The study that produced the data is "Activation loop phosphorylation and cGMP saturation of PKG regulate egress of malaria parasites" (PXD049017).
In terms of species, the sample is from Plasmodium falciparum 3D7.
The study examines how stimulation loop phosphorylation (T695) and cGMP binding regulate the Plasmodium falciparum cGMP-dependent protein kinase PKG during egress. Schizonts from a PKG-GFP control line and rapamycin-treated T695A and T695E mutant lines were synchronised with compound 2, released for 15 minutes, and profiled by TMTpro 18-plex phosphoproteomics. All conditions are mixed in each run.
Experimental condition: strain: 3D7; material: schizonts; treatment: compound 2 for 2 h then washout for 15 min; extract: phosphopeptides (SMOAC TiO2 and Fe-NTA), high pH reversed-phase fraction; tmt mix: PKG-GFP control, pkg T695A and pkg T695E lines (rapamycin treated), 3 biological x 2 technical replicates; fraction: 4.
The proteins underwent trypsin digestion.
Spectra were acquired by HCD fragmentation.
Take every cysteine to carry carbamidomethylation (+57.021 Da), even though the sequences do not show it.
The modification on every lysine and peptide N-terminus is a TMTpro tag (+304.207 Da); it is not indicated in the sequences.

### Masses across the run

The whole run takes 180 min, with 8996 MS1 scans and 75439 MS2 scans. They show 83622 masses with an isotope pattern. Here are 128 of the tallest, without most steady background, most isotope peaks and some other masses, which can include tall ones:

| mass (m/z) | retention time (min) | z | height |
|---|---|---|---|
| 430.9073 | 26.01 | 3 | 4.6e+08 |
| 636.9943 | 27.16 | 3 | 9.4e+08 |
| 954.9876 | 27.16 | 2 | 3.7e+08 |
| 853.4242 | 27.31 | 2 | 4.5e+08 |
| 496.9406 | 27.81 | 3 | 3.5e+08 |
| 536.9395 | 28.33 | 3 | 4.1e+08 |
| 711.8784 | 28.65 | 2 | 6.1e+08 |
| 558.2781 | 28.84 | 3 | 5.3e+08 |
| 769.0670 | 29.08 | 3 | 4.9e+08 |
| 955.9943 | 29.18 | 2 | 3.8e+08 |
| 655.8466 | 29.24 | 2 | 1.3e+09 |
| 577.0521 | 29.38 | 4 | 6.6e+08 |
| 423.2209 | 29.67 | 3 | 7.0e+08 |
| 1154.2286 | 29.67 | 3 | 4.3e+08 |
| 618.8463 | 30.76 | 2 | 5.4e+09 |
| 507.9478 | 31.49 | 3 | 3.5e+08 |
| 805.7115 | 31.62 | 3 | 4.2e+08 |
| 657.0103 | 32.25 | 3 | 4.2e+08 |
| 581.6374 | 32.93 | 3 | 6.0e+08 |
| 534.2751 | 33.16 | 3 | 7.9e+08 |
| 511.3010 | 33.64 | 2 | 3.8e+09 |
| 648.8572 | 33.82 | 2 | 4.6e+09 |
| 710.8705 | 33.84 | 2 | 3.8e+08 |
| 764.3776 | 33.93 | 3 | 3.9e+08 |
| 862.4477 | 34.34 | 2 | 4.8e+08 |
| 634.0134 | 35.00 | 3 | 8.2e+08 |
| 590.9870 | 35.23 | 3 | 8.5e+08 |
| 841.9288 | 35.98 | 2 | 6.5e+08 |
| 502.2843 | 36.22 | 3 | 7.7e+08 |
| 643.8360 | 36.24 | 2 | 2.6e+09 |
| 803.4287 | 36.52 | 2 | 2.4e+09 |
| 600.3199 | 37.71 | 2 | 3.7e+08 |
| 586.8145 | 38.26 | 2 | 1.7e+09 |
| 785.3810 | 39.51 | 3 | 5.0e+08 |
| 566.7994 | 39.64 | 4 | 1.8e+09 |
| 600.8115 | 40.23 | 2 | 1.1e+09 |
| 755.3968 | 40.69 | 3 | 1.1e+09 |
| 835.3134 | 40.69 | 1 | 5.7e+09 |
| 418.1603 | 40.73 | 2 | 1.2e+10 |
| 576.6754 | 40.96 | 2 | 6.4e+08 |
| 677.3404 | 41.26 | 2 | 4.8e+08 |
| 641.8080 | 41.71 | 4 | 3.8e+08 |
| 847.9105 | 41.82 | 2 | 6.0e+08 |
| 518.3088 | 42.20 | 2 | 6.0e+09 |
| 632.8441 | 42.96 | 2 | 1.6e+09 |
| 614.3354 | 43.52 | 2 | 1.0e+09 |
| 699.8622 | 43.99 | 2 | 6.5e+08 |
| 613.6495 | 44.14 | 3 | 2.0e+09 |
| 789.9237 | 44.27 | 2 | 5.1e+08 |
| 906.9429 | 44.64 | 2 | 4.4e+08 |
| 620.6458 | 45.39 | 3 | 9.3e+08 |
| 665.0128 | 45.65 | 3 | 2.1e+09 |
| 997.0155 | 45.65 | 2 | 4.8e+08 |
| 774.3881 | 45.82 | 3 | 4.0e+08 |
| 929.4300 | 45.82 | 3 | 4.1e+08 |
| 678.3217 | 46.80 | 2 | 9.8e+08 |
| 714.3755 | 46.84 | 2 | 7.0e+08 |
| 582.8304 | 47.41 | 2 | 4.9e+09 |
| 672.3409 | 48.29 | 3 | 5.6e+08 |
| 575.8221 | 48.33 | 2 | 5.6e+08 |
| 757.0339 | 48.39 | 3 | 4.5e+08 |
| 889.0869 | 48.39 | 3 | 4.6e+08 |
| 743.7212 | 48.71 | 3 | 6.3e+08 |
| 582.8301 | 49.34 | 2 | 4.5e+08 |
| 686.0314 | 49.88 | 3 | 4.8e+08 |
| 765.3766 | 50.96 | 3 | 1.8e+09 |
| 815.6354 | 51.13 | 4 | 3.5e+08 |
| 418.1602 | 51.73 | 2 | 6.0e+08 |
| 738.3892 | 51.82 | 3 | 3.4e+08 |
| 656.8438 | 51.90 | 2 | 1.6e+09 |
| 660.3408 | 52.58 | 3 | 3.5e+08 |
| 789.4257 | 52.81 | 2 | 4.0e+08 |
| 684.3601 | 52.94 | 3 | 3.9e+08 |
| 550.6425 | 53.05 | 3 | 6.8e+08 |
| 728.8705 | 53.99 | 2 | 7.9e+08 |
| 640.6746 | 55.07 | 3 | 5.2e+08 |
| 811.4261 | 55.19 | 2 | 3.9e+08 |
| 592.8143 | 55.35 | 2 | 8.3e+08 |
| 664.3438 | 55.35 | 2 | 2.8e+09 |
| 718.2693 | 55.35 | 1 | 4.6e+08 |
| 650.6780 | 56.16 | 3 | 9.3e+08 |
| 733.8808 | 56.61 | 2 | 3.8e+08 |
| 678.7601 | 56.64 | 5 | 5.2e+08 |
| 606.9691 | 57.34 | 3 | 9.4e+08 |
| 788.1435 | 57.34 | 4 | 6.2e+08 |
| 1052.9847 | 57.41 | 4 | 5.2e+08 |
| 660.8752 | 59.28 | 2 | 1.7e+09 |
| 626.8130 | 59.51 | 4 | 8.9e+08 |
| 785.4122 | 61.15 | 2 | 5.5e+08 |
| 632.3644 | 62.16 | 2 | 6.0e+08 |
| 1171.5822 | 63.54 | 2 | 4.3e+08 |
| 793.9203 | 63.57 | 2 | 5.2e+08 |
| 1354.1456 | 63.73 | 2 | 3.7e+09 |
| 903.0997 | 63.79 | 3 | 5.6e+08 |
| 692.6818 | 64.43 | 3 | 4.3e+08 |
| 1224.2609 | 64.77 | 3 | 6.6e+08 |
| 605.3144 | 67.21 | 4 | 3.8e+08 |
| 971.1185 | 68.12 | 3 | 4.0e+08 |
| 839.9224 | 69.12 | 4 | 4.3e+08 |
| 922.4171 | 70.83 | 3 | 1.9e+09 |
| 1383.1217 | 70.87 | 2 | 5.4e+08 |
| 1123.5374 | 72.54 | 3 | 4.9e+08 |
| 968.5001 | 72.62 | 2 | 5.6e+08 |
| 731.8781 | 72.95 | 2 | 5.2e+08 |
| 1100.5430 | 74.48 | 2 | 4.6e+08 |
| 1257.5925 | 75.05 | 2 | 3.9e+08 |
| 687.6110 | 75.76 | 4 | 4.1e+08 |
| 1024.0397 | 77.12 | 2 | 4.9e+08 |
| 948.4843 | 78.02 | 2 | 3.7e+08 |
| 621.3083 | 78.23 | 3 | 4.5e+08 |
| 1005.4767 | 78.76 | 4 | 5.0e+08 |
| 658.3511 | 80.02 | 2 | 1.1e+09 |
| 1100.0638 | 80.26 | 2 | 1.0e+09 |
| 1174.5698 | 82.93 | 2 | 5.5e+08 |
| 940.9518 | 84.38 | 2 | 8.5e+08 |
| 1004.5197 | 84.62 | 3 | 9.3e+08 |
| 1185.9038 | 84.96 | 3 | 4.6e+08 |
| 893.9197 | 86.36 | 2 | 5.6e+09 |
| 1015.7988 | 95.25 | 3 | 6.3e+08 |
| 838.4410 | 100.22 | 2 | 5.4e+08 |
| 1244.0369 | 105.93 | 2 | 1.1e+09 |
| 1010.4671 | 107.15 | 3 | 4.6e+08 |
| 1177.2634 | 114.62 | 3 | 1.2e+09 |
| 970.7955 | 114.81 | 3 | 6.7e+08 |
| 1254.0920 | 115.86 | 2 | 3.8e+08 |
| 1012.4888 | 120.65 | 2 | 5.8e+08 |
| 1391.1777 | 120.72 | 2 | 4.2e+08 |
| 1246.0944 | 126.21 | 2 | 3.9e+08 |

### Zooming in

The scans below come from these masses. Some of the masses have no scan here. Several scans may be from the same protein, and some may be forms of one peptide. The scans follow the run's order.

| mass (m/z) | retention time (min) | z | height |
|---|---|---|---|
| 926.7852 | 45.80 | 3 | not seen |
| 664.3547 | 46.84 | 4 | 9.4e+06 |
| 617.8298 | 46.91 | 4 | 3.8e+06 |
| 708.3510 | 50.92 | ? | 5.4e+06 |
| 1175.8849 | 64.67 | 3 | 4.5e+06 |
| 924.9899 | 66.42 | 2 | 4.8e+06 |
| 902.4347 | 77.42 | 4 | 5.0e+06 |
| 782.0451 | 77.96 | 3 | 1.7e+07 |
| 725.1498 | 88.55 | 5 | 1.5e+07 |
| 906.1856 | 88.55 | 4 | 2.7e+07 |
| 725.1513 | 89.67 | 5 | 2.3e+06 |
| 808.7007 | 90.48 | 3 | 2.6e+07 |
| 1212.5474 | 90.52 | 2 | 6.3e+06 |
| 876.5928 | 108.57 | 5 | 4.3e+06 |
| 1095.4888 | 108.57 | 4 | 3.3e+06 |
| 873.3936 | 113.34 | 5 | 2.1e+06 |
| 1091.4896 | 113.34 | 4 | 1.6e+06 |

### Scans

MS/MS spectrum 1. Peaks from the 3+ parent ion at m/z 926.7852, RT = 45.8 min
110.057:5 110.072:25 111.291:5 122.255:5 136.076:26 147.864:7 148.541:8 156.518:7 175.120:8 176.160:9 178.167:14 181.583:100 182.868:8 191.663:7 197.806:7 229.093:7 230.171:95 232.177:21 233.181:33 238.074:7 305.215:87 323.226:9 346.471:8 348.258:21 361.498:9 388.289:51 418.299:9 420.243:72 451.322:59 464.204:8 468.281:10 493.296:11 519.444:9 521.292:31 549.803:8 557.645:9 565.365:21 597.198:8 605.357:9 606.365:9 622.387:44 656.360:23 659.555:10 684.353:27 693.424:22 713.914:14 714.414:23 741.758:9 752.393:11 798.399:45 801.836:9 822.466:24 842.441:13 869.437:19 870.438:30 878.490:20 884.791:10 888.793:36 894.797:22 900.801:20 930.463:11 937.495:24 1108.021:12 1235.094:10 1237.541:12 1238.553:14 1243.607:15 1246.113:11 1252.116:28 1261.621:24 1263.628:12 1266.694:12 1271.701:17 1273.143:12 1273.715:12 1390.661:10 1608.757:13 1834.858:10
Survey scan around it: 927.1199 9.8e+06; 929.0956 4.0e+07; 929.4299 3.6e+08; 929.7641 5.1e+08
Possible identities:
  DTYNAS[+79.9663]SNDGKDEAGNK | 0.55
  DTYNASS[+79.9663]NDGKDEAGNK | 0.45
Too few site-determining ions to place the modification firmly.
Source protein: ATP-dependent RNA helicase DDX60, putative (PF3D7_0903400, Q8I3B4)
Matched peaks (top candidate): 136.076: imm(Y); 305.215: tag ion; 420.243: b1; 451.322: y1; 493.296: a2; 521.292: b2; 565.365: y2; 605.357: y3-NH3; 622.387: y3; 656.360: a3; 684.353: b3; 693.424: y4; 713.914: y8++; 714.414: y8++ 13C; 798.399: b4; 822.466: y5; 869.437: b5; 937.495: y6

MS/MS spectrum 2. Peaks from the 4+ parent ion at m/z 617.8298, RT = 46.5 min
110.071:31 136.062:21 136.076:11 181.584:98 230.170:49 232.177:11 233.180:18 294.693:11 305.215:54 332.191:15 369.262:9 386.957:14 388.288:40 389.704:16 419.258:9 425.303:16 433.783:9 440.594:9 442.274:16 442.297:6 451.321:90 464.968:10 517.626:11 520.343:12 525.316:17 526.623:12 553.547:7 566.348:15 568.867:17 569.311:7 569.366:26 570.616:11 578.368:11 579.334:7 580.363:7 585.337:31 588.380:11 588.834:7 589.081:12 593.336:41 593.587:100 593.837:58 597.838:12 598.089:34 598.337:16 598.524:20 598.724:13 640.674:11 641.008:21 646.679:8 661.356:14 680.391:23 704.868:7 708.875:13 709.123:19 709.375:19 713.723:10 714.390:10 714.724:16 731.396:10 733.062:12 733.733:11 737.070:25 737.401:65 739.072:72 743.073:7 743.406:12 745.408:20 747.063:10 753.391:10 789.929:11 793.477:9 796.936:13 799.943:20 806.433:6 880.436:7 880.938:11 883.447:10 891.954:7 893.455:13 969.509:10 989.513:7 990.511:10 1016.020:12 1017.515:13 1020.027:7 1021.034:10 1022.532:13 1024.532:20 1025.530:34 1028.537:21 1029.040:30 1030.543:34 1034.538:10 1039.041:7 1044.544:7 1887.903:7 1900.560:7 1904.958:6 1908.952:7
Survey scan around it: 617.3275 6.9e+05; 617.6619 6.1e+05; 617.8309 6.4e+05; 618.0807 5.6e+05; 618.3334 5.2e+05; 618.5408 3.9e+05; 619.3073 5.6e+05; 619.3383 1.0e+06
Possible identities:
  KENS[+79.9663]NREEINDK | 0.90
Source protein: ATP-dependent RNA helicase DDX60, putative (PF3D7_0903400, Q8I3B4)
Matched peaks: 305.215: tag ion; 369.262: b1++; 433.783: b2++; 451.321: y1; 525.316: b4-H3PO4++; 566.348: y2; 593.336: precursor-H3PO4++++; 593.587: precursor-H3PO4++++ 13C; 593.837: precursor-H3PO4++++ 13C2; 661.356: y8++; 680.391: y3; 709.375: b6++; 793.477: y4; 1034.538: y6-NH3

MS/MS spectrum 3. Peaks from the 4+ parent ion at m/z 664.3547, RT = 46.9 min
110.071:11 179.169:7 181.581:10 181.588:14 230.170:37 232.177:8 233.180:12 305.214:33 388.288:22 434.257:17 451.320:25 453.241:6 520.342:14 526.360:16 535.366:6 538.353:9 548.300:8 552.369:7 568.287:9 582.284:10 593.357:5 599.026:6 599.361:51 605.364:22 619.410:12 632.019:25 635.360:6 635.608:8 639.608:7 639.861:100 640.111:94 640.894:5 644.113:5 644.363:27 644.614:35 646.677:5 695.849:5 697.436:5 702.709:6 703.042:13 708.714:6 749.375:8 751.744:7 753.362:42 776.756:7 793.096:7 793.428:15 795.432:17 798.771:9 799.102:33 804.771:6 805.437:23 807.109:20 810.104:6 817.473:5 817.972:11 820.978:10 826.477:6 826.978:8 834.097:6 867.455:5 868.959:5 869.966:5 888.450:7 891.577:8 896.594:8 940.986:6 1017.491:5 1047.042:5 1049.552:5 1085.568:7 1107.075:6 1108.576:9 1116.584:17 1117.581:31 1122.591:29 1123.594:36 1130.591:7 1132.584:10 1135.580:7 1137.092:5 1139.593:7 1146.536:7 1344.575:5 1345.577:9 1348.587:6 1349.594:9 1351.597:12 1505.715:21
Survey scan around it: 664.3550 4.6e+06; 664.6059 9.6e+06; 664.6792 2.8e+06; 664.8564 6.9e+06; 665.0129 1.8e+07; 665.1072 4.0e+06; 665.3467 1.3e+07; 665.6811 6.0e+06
Possible identities:
  ENSNREEINDKVS[+79.9663]K | 0.99
Source protein: ATP-dependent RNA helicase DDX60, putative (PF3D7_0903400, Q8I3B4)
Matched peaks: 305.214: tag ion; 434.257: b1; 451.320: y1; 453.241: b5++; 520.342: y2-H3PO4; 526.360: y4-H3PO4++; 548.300: b2; 582.284: b7++; 619.410: y3-H3PO4; 639.861: precursor-H3PO4++++; 640.111: precursor-H3PO4++++ 13C; 640.894: y6-H3PO4++; 646.677: b11+++; 695.849: b9++; 697.436: y7-H3PO4++; 703.042: y12+++; 749.375: b4; 753.362: b10++; 826.477: y9-H3PO4++; 826.978: y9-H3PO4++ 13C; 888.450: b5-NH3; 1017.491: b6-NH3; 1146.536: b7-NH3; 1505.715: b10

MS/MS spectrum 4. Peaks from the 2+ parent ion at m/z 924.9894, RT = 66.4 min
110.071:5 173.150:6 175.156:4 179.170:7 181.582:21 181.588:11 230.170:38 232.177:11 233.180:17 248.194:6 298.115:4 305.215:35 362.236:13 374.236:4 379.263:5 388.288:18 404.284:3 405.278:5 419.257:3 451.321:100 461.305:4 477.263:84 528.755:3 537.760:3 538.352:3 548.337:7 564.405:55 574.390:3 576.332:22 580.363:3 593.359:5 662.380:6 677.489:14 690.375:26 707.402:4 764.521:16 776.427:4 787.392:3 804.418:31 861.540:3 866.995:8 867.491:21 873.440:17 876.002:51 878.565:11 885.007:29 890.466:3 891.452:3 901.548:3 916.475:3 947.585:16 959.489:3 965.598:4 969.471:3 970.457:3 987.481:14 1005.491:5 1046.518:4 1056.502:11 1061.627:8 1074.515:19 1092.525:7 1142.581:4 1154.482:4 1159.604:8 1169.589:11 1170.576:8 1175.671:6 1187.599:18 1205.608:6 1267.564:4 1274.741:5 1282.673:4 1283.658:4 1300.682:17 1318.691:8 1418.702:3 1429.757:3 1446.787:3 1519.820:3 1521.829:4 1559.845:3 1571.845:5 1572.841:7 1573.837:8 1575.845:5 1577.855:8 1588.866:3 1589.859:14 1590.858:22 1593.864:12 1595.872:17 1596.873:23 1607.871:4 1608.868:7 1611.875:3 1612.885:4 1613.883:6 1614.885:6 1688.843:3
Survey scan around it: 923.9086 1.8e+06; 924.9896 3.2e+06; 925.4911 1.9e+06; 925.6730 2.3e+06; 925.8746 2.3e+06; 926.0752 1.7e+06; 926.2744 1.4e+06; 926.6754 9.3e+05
Possible identities:
  GDVNNS[+79.9663]NSIIK | 0.99
Source protein: ATP-dependent RNA helicase DDX60, putative (PF3D7_0903400, Q8I3B4)
Matched peaks: 305.215: tag ion; 362.236: b1; 451.321: y1; 477.263: b2; 548.337: a3; 564.405: y2; 576.332: b3; 662.380: a4; 677.489: y3; 690.375: b4; 764.521: y4; 776.427: a5; 787.392: b5-NH3; 804.418: b5; 861.540: y5-NH3; 873.440: b6-H3PO4; 876.002: precursor-H3PO4++; 878.565: y5; 916.475: precursor-NH3++; 947.585: y6-H3PO4; 987.481: b7-H3PO4; 1061.627: y7-H3PO4; 1074.515: b8-H3PO4; 1142.581: y7-NH3; 1154.482: b8-H2O; 1159.604: y7; 1175.671: y8-H3PO4; 1187.599: b9-H3PO4; 1267.564: b9-H2O; 1274.741: y9-H3PO4; 1300.682: b10-H3PO4

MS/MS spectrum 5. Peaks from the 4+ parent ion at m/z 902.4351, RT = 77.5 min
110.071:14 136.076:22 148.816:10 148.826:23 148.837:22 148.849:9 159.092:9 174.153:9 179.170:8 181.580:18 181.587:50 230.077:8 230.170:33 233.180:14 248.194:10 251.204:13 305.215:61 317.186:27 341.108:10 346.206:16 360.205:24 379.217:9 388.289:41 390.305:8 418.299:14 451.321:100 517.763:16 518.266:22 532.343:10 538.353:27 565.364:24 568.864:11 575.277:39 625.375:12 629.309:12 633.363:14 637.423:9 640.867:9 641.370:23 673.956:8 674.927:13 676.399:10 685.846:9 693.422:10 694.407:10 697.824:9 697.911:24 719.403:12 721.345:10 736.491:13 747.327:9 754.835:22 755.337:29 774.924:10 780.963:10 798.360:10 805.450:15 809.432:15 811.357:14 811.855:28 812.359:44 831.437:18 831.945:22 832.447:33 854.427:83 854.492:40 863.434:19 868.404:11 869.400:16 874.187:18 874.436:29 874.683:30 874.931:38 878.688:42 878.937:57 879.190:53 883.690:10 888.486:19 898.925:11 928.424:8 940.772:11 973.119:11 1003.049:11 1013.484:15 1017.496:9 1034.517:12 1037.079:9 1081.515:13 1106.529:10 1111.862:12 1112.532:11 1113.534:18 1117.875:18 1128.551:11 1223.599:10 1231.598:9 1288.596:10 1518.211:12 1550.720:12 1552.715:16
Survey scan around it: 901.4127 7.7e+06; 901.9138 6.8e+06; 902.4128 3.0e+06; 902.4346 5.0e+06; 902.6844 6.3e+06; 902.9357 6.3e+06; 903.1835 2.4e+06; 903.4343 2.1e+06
Possible identities:
  RGDATNDDNEDNIINS[+79.9663]NDDRLEVVSK | 0.90
Source protein: ATP-dependent RNA helicase DDX60, putative (PF3D7_0903400, Q8I3B4)
Matched peaks: 305.215: tag ion; 317.186: b3++; 451.321: y1; 517.763: b7++; 538.353: y2; 575.277: b8++; 625.375: y8++; 633.363: b3; 637.423: y3; 736.491: y4; 805.450: b5; 811.357: b12++; 831.437: y12-H3PO4++; 831.945: y12-H3PO4++ 13C; 832.447: y12-H3PO4++ 13C2; 1017.496: b7-NH3; 1034.517: b7

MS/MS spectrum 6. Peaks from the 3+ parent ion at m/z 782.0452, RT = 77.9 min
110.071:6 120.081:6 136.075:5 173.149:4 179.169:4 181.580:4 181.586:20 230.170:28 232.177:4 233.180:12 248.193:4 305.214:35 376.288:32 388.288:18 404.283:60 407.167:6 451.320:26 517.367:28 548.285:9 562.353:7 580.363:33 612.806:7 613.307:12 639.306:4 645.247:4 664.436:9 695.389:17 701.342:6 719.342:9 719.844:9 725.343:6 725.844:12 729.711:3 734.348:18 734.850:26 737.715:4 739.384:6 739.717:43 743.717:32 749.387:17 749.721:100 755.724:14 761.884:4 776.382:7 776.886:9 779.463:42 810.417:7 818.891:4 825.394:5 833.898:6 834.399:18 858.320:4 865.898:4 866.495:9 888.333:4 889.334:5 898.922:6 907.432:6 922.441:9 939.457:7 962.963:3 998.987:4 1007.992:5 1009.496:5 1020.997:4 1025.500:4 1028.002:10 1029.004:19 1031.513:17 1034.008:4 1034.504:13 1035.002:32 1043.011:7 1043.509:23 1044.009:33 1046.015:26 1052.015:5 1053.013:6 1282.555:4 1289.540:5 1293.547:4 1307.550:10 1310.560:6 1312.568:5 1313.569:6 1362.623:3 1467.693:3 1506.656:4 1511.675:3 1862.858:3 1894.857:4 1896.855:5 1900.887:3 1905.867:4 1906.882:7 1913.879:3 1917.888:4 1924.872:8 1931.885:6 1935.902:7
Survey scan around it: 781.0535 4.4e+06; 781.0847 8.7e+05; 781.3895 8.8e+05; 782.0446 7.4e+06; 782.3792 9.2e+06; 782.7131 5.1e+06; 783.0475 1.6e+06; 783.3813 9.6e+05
Possible identities:
  VLFDSS[+79.9663]SEREDDEK | 0.50
  VLFDSSS[+79.9663]EREDDEK | 0.45
Too few site-determining ions to place the modification firmly.
Source protein: ATP-dependent RNA helicase DDX60, putative (PF3D7_0903400, Q8I3B4)
Matched peaks (top candidate): 120.081: imm(F); 305.214: tag ion; 376.288: a1; 404.283: b1; 451.320: y1; 517.367: b2; 548.285: y6++; 562.353: y2-H2O; 580.363: y2; 612.806: y7++; 664.436: b3; 695.389: y3; 734.348: y10-H3PO4++; 734.850: y10-H3PO4++ 13C; 749.387: precursor-H3PO4+++; 779.463: b4; 810.417: y4; 833.898: b12-H3PO4++; 866.495: b5; 922.441: y5-NH3; 939.457: y5; 1467.693: y10-H3PO4

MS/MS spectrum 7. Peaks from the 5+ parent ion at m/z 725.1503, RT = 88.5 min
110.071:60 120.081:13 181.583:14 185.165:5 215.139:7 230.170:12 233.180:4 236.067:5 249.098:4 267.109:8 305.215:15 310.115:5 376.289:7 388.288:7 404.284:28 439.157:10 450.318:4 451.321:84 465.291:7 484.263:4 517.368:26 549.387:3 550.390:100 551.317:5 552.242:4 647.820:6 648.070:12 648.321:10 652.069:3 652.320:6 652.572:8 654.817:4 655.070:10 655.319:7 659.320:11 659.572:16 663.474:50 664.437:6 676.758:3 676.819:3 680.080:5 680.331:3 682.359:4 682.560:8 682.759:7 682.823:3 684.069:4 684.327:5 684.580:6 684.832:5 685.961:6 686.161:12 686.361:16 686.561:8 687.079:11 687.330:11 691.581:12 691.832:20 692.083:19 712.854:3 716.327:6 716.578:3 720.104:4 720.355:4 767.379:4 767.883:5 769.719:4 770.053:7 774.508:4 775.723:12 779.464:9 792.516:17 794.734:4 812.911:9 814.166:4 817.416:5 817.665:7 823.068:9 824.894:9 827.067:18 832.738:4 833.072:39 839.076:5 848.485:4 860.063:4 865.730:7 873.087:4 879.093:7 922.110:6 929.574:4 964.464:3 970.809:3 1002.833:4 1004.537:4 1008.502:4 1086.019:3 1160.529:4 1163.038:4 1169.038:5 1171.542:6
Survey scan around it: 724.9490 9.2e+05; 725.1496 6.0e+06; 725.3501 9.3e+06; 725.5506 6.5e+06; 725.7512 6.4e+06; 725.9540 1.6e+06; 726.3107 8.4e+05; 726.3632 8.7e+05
Possible identities:
  VLFDS[+79.9663]S[+79.9663]SEREDDEKDGDHEIVK | 0.45
  VLFDS[+79.9663]SS[+79.9663]EREDDEKDGDHEIVK | 0.40
  VLFDSS[+79.9663]S[+79.9663]EREDDEKDGDHEIVK | 0.10
Too few site-determining ions to place the modification firmly.
Source protein: ATP-dependent RNA helicase DDX60, putative (PF3D7_0903400, Q8I3B4)
Matched peaks (top candidate): 110.071: imm(H); 120.081: imm(F); 249.098: int(HE-H2O); 267.109: int(HE); 305.215: tag ion; 310.115: int(GDH); 376.289: a1; 404.284: b1; 439.157: int(GDHE); 451.321: y1; 465.291: y5++; 517.368: b2; 550.390: y2; 551.317: y7++; 663.474: y3; 664.437: b3; 774.508: y4-H2O; 779.464: b4; 792.516: y4; 848.485: b5-H3PO4; 929.574: y5; 1004.537: y12++

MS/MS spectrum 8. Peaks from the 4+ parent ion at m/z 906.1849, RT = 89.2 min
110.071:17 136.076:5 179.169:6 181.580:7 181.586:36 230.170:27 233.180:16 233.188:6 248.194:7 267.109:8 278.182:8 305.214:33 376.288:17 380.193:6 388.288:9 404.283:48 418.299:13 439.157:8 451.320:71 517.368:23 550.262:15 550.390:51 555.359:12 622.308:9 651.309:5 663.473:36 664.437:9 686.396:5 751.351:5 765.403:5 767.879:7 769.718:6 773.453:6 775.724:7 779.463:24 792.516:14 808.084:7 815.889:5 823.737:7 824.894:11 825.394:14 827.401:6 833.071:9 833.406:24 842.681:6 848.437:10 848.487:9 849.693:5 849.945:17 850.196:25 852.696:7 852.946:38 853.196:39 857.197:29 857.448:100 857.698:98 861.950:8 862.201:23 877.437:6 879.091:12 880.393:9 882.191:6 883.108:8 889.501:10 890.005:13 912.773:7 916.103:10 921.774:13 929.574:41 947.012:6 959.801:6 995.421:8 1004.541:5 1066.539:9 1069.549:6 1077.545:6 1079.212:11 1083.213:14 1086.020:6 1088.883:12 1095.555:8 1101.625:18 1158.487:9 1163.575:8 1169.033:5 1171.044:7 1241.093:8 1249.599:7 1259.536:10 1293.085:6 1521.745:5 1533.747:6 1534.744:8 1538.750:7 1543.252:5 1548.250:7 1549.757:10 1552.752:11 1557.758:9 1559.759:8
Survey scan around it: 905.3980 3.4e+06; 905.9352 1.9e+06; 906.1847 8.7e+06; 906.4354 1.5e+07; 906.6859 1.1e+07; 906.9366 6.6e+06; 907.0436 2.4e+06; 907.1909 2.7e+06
Possible identities:
  VLFDS[+79.9663]S[+79.9663]SEREDDEKDGDHEIVK | 0.45
  VLFDS[+79.9663]SS[+79.9663]EREDDEKDGDHEIVK | 0.35
  VLFDSS[+79.9663]S[+79.9663]EREDDEKDGDHEIVK | 0.15
Too few site-determining ions to place the modification firmly.
Source protein: ATP-dependent RNA helicase DDX60, putative (PF3D7_0903400, Q8I3B4)
Matched peaks (top candidate): 110.071: imm(H); 305.214: tag ion; 376.288: a1; 380.193: int(HEI); 404.283: b1; 439.157: int(GDHE); 451.320: y1; 517.368: b2; 550.390: y2; 663.473: y3; 664.437: b3; 779.463: b4; 792.516: y4; 808.084: y15+++; 848.487: b5-H3PO4; 889.501: y10++; 890.005: y10++ 13C; 929.574: y5; 947.012: y11++; 1101.625: y7

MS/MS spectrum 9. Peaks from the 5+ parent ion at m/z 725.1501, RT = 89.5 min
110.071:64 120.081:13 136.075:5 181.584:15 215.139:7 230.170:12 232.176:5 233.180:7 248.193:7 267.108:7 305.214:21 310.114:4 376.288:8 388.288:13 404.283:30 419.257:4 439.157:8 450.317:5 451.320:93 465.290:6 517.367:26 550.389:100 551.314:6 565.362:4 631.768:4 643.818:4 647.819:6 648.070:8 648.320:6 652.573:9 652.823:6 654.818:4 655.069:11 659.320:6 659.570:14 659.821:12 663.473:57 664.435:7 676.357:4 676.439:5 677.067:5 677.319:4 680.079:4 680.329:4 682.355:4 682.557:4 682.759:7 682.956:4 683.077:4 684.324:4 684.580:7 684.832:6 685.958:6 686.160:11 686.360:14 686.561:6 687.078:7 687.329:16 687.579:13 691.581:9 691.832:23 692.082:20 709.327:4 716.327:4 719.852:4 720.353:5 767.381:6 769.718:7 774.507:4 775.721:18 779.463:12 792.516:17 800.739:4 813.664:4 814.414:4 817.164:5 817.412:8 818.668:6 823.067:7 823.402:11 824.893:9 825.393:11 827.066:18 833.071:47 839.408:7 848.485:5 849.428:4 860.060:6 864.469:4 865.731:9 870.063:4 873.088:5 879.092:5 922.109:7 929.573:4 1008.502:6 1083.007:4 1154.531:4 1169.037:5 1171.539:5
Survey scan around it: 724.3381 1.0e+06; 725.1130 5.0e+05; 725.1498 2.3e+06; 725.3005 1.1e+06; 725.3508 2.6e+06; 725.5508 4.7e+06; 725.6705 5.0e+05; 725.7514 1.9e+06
Possible identities:
  VLFDS[+79.9663]S[+79.9663]SEREDDEKDGDHEIVK | 0.45
  VLFDS[+79.9663]SS[+79.9663]EREDDEKDGDHEIVK | 0.40
  VLFDSS[+79.9663]S[+79.9663]EREDDEKDGDHEIVK | 0.15
Too few site-determining ions to place the modification firmly.
Source protein: ATP-dependent RNA helicase DDX60, putative (PF3D7_0903400, Q8I3B4)
Matched peaks (top candidate): 110.071: imm(H); 120.081: imm(F); 267.108: int(HE); 305.214: tag ion; 310.114: int(GDH); 376.288: a1; 404.283: b1; 439.157: int(GDHE); 451.320: y1; 465.290: y5++; 517.367: b2; 550.389: y2; 551.314: y7++; 663.473: y3; 664.435: b3; 774.507: y4-H2O; 779.463: b4; 792.516: y4; 848.485: b5-H3PO4; 929.573: y5

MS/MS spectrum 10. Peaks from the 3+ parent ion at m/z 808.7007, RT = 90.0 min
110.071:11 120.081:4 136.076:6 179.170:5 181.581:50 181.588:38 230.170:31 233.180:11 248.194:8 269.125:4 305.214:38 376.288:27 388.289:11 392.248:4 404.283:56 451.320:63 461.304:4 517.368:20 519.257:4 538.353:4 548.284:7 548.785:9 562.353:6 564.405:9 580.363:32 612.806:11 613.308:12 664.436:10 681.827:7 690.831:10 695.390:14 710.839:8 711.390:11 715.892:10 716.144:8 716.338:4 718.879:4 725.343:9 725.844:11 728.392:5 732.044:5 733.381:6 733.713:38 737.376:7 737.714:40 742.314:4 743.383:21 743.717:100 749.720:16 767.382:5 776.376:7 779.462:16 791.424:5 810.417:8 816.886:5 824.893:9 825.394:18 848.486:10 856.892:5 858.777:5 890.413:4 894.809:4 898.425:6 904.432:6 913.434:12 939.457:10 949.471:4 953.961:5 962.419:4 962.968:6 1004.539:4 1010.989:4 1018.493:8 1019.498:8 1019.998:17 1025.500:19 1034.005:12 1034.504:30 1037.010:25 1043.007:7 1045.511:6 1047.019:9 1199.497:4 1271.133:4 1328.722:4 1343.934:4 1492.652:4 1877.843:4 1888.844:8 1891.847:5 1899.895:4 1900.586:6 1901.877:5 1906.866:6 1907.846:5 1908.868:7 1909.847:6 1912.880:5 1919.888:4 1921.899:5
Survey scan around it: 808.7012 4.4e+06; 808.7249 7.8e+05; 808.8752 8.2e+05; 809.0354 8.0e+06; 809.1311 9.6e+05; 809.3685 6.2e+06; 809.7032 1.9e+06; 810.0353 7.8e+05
Possible identities:
  VLFDS[+79.9663]SS[+79.9663]EREDDEK | 0.55
  VLFDS[+79.9663]S[+79.9663]SEREDDEK | 0.45
Too few site-determining ions to place the modification firmly.
Source protein: ATP-dependent RNA helicase DDX60, putative (PF3D7_0903400, Q8I3B4)
Matched peaks (top candidate): 120.081: imm(F); 305.214: tag ion; 376.288: a1; 404.283: b1; 451.320: y1; 517.368: b2; 548.284: y6++; 548.785: y6++ 13C; 562.353: y2-H2O; 580.363: y2; 612.806: y7++; 613.308: y7++ 13C; 664.436: b3; 690.831: y9-H3PO4++; 695.390: y3; 779.462: b4; 810.417: y4; 848.486: b5-H3PO4; 939.457: y5

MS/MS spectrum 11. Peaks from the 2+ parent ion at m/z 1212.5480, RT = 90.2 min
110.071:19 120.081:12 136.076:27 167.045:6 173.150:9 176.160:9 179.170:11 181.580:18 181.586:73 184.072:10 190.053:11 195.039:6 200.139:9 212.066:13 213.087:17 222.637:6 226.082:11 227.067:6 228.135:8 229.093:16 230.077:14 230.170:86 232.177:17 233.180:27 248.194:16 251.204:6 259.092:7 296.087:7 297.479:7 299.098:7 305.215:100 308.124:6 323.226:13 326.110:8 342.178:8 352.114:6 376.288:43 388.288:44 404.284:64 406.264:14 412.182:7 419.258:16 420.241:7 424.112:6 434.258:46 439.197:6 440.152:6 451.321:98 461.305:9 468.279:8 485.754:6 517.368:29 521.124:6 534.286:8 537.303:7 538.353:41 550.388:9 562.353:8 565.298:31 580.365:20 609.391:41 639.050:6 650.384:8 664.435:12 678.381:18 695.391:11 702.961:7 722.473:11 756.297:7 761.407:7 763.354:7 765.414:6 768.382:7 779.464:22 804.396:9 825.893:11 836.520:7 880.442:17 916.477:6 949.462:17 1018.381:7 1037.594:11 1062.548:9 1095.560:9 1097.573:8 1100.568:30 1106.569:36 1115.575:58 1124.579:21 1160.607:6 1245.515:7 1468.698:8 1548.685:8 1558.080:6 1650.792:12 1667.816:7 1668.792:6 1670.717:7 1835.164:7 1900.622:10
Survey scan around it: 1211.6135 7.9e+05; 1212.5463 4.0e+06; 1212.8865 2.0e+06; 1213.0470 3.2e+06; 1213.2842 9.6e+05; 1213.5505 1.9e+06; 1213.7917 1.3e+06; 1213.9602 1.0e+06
Possible identities:
  VLFDS[+79.9663]SS[+79.9663]EREDDEK | 0.50
  VLFDS[+79.9663]S[+79.9663]SEREDDEK | 0.45
  VLFDSS[+79.9663]S[+79.9663]EREDDEK | 0.05
Too few site-determining ions to place the modification firmly.
Source protein: ATP-dependent RNA helicase DDX60, putative (PF3D7_0903400, Q8I3B4)
Matched peaks (top candidate): 120.081: imm(F); 305.215: tag ion; 376.288: a1; 404.284: b1; 451.321: y1; 517.368: b2; 562.353: y2-H2O; 580.365: y2; 664.435: b3; 695.391: y3; 779.464: b4; 1095.560: y6

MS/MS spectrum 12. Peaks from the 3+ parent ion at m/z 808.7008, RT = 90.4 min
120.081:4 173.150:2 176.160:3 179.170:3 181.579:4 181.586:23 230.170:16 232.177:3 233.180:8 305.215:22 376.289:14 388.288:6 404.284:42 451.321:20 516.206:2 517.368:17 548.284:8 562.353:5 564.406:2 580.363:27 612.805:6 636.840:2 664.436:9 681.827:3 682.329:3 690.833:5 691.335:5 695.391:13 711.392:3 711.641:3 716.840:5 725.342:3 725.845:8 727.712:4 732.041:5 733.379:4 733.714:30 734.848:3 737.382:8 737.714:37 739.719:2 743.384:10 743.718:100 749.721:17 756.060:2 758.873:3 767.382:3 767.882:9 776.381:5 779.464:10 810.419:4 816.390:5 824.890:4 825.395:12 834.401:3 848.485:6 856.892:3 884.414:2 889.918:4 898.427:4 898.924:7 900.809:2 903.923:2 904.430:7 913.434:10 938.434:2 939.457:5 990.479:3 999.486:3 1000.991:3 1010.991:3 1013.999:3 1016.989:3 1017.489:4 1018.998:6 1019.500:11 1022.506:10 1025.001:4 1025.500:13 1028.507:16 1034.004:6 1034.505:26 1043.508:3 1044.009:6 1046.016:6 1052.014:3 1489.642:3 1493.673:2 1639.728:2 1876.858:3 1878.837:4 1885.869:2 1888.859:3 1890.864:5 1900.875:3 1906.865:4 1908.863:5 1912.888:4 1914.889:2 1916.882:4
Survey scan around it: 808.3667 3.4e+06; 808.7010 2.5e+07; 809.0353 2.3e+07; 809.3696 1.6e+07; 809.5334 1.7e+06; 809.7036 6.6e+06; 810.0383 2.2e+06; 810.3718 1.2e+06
Possible identities:
  VLFDS[+79.9663]SS[+79.9663]EREDDEK | 0.65
  VLFDS[+79.9663]S[+79.9663]SEREDDEK | 0.35
Too few site-determining ions to place the modification firmly.
Source protein: ATP-dependent RNA helicase DDX60, putative (PF3D7_0903400, Q8I3B4)
Matched peaks (top candidate): 120.081: imm(F); 305.215: tag ion; 376.289: a1; 404.284: b1; 451.321: y1; 516.206: int(REDD); 517.368: b2; 548.284: y6++; 562.353: y2-H2O; 580.363: y2; 612.805: y7++; 664.436: b3; 690.833: y9-H3PO4++; 691.335: y9-H3PO4++ 13C; 695.391: y3; 779.464: b4; 810.419: y4; 848.485: b5-H3PO4; 939.457: y5

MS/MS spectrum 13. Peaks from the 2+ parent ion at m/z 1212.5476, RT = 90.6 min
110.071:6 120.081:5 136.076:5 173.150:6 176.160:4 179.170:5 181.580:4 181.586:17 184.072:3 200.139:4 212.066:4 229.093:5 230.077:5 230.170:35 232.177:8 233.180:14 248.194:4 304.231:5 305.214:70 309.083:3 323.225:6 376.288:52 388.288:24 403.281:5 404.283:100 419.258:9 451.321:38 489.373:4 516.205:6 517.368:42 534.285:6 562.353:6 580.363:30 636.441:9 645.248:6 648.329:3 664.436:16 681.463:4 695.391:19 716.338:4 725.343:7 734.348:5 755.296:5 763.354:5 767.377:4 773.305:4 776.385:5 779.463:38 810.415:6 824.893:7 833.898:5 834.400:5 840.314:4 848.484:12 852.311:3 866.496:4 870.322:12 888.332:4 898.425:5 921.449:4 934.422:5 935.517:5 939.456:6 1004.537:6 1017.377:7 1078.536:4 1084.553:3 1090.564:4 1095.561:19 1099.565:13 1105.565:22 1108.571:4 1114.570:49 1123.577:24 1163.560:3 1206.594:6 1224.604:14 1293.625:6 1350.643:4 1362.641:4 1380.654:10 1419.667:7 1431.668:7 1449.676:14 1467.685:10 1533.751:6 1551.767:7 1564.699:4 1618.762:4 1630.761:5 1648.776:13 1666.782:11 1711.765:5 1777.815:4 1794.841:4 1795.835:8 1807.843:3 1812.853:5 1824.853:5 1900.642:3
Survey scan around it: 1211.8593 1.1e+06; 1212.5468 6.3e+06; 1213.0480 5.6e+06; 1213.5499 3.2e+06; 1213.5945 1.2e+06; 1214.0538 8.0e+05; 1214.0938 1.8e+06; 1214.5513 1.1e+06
Possible identities:
  VLFDS[+79.9663]SS[+79.9663]EREDDEK | 0.50
  VLFDSS[+79.9663]S[+79.9663]EREDDEK | 0.45
Too few site-determining ions to place the modification firmly.
Source protein: ATP-dependent RNA helicase DDX60, putative (PF3D7_0903400, Q8I3B4)
Matched peaks (top candidate): 120.081: imm(F); 305.214: tag ion; 376.288: a1; 404.283: b1; 451.321: y1; 489.373: a2; 516.205: int(REDD); 517.368: b2; 562.353: y2-H2O; 580.363: y2; 636.441: a3; 664.436: b3; 695.391: y3; 779.463: b4; 810.415: y4; 848.484: b5-H3PO4; 921.449: y5-H2O; 935.517: b6-H3PO4; 939.456: y5; 1078.536: y6-NH3; 1095.561: y6; 1163.560: precursor-H3PO4++; 1206.594: y7-H2O; 1224.604: y7; 1293.625: y8-H3PO4; 1380.654: y9-H3PO4

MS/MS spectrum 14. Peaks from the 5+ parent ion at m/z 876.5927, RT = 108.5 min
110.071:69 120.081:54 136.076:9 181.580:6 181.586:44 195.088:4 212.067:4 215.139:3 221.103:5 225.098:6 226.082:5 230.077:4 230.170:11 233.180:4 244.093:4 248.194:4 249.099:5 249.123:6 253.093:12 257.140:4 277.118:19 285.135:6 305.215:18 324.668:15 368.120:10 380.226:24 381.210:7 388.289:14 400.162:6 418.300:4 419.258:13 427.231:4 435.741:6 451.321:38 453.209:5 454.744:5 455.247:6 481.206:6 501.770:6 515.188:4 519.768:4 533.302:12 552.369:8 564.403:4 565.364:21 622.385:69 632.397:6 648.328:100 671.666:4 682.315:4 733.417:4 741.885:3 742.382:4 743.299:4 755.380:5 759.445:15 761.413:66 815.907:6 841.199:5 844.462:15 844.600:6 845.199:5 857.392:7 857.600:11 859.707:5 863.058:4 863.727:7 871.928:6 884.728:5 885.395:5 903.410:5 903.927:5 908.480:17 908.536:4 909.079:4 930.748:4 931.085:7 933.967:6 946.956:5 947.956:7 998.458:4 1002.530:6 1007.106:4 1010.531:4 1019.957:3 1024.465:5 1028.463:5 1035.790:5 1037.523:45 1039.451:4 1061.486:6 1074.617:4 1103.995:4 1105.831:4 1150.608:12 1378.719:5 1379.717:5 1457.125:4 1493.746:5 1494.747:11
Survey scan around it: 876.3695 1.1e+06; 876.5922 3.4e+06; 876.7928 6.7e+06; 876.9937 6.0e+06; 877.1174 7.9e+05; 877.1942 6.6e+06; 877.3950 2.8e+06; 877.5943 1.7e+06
Possible identities:
  NNDIFEILDDHFDEDS[+79.9663]DRPEDM[+15.9949]NSINEHGNK | 0.55
  NNDIFEILDDHFDEDSDRPEDM[+15.9949]NS[+79.9663]INEHGNK | 0.45
Too few site-determining ions to place the modification firmly.
Source protein: ATP-dependent RNA helicase DDX60, putative (PF3D7_0903400, Q8I3B4)
Matched peaks (top candidate): 110.071: imm(H); 120.081: imm(F); 195.088: int(HG); 225.098: int(DH-CO); 226.082: int(NE-H2O); 230.077: int(ND); 244.093: int(NE); 249.123: int(FE-CO); 253.093: int(DH); 257.140: int(HF-CO); 277.118: int(FE); 285.135: int(HF); 305.215: tag ion; 368.120: int(DDH); 380.226: y4++; 400.162: int(DHF); 419.258: b1; 435.741: y5-H2O++; 451.321: y1; 481.206: int(LDDH); 501.770: y6++; 515.188: int(DDHF); 533.302: b2; 565.364: y2; 622.385: y3; 648.328: b3; 733.417: a4; 759.445: y4; 761.413: b4; 815.907: b11++; 908.480: b5; 946.956: b13++; 1002.530: y6; 1037.523: b6; 1150.608: b7; 1378.719: b9; 1379.717: b9 13C; 1493.746: b10

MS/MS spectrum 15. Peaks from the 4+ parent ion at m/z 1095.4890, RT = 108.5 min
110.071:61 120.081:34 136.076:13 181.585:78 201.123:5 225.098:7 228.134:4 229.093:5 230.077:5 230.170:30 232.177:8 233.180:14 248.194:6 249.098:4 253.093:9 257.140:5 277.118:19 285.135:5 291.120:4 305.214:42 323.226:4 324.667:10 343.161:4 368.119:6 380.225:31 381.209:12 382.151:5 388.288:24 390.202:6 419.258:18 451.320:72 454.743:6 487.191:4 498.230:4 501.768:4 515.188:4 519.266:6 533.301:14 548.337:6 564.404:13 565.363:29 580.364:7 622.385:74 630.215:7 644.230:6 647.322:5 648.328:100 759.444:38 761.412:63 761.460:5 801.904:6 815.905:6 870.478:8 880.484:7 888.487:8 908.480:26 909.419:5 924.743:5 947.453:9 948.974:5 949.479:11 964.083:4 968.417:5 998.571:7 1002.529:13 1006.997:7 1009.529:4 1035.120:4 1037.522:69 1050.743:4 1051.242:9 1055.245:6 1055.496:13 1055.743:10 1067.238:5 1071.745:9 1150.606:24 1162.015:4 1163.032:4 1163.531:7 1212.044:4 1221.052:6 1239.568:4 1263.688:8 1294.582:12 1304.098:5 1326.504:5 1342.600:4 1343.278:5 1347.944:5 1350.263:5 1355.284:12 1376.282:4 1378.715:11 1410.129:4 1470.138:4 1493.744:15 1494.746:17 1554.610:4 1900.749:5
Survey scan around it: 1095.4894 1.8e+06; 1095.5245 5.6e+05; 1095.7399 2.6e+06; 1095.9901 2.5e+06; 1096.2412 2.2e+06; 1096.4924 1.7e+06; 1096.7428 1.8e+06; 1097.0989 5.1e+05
Possible identities:
  NNDIFEILDDHFDEDS[+79.9663]DRPEDM[+15.9949]NSINEHGNK | 0.65
  NNDIFEILDDHFDEDSDRPEDM[+15.9949]NS[+79.9663]INEHGNK | 0.30
Too few site-determining ions to place the modification firmly.
Source protein: ATP-dependent RNA helicase DDX60, putative (PF3D7_0903400, Q8I3B4)
Matched peaks (top candidate): 110.071: imm(H); 120.081: imm(F); 201.123: int(SI); 225.098: int(DH-CO); 228.134: int(IN); 230.077: int(ND); 253.093: int(DH); 257.140: int(HF-CO); 277.118: int(FE); 285.135: int(HF); 305.214: tag ion; 343.161: int(NDI); 368.119: int(DDH); 380.225: y4++; 390.202: int(IFE); 419.258: b1; 451.320: y1; 498.230: int(DRPE); 501.768: y6++; 515.188: int(DDHF); 533.301: b2; 548.337: y2-NH3; 565.363: y2; 622.385: y3; 648.328: b3; 759.444: y4; 761.412: b4; 815.905: b11++; 870.478: y5-H2O; 880.484: a5; 888.487: y5; 908.480: b5; 1002.529: y6; 1009.529: a6; 1037.522: b6; 1150.606: b7; 1263.688: b8; 1378.715: b9; 1493.744: b10; 1494.746: b10 13C

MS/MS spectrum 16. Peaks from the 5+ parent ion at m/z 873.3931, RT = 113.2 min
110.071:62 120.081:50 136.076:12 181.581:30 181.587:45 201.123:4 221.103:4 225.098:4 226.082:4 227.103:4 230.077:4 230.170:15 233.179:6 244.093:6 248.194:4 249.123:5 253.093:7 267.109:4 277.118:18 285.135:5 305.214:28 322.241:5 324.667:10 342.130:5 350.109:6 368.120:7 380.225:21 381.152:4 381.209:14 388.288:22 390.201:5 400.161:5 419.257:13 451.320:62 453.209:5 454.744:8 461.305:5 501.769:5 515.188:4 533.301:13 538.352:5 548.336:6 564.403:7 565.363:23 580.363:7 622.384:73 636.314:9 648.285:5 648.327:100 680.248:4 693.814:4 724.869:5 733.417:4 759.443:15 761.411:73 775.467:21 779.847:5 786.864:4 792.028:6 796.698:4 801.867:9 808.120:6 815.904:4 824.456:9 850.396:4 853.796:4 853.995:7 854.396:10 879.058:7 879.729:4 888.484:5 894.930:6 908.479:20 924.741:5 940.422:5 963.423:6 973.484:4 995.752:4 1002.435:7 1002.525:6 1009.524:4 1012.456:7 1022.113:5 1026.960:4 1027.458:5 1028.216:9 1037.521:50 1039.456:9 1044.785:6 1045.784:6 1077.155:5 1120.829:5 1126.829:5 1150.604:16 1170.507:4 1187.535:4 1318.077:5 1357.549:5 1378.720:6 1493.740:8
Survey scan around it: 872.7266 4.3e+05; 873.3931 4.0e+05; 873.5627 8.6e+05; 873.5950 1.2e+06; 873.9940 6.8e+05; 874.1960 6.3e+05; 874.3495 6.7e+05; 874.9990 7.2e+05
Possible identities:
  NNDIFEILDDHFDEDS[+79.9663]DRPEDMNSINEHGNK | 0.90
  NNDIFEILDDHFDEDSDRPEDMNS[+79.9663]INEHGNK | 0.05
Too few site-determining ions to place the modification firmly.
Source protein: ATP-dependent RNA helicase DDX60, putative (PF3D7_0903400, Q8I3B4)
Matched peaks (top candidate): 110.071: imm(H); 120.081: imm(F); 201.123: int(SI); 225.098: int(DH-CO); 226.082: int(NE-H2O); 227.103: int(PE); 230.077: int(ND); 244.093: int(NE); 249.123: int(FE-CO); 253.093: int(DH); 267.109: int(EH); 277.118: int(FE); 285.135: int(HF); 305.214: tag ion; 342.130: int(PED); 368.120: int(DDH); 380.225: y4++; 381.152: int(NEH); 390.201: int(IFE); 400.161: int(DHF); 419.257: b1; 451.320: y1; 501.769: y6++; 515.188: int(DDHF); 533.301: b2; 548.336: y2-NH3; 565.363: y2; 622.384: y3; 648.327: b3; 733.417: a4; 759.443: y4; 761.411: b4; 815.904: b11++; 853.796: precursor-H3PO4^5; 853.995: precursor-H3PO4^5 13C; 888.484: y5; 894.930: y13++; 908.479: b5; 995.752: y22+++; 1002.525: y6; 1009.524: a6; 1037.521: b6; 1150.604: b7; 1318.077: y20-H3PO4++; 1378.720: b9; 1493.740: b10

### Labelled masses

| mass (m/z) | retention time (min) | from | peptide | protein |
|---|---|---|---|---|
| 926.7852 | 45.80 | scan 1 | DTYNAS[+79.9663]SNDGKDEAGNK (site uncertain) | ATP-dependent RNA helicase DDX60, putative (Q8I3B4) |
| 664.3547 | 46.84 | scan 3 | ENSNREEINDKVS[+79.9663]K | ATP-dependent RNA helicase DDX60, putative (Q8I3B4) |
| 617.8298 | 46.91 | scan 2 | KENS[+79.9663]NREEINDK | ATP-dependent RNA helicase DDX60, putative (Q8I3B4) |
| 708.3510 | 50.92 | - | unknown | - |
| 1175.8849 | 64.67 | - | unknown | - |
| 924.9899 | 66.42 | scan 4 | GDVNNS[+79.9663]NSIIK | ATP-dependent RNA helicase DDX60, putative (Q8I3B4) |
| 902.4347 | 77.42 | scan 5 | RGDATNDDNEDNIINS[+79.9663]NDDRLEVVSK | ATP-dependent RNA helicase DDX60, putative (Q8I3B4) |
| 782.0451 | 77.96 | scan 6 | VLFDSS[+79.9663]SEREDDEK (site uncertain) | ATP-dependent RNA helicase DDX60, putative (Q8I3B4) |
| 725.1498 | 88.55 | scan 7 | VLFDS[+79.9663]S[+79.9663]SEREDDEKDGDHEIVK (site uncertain) | ATP-dependent RNA helicase DDX60, putative (Q8I3B4) |
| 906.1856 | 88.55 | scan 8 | VLFDS[+79.9663]S[+79.9663]SEREDDEKDGDHEIVK (site uncertain) | ATP-dependent RNA helicase DDX60, putative (Q8I3B4) |
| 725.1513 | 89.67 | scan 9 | VLFDS[+79.9663]S[+79.9663]SEREDDEKDGDHEIVK (site uncertain) | ATP-dependent RNA helicase DDX60, putative (Q8I3B4) |
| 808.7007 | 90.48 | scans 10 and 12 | VLFDS[+79.9663]SS[+79.9663]EREDDEK (site uncertain) | ATP-dependent RNA helicase DDX60, putative (Q8I3B4) |
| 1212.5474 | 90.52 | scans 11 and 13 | VLFDS[+79.9663]SS[+79.9663]EREDDEK (site uncertain) | ATP-dependent RNA helicase DDX60, putative (Q8I3B4) |
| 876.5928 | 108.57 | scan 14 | NNDIFEILDDHFDEDS[+79.9663]DRPEDM[+15.9949]NSINEHGNK (site uncertain) | ATP-dependent RNA helicase DDX60, putative (Q8I3B4) |
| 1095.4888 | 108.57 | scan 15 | NNDIFEILDDHFDEDS[+79.9663]DRPEDM[+15.9949]NSINEHGNK (site uncertain) | ATP-dependent RNA helicase DDX60, putative (Q8I3B4) |
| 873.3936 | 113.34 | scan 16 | NNDIFEILDDHFDEDS[+79.9663]DRPEDMNSINEHGNK (site uncertain) | ATP-dependent RNA helicase DDX60, putative (Q8I3B4) |
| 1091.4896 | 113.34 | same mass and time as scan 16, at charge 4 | NNDIFEILDDHFDEDS[+79.9663]DRPEDMNSINEHGNK (site uncertain) | ATP-dependent RNA helicase DDX60, putative (Q8I3B4) |

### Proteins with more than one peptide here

- Scans 1, 2, 3, 4, 5, 6, 7, 8, 9, 10, 11, 12, 13, 14, 15 and 16: 8 peptides of ATP-dependent RNA helicase DDX60, putative (PF3D7_0903400, Q8I3B4). These scans cover residues 363-377, 613-638, 819-840, 883-913, 1107-1123 and 1170-1180 of its 2536 residues.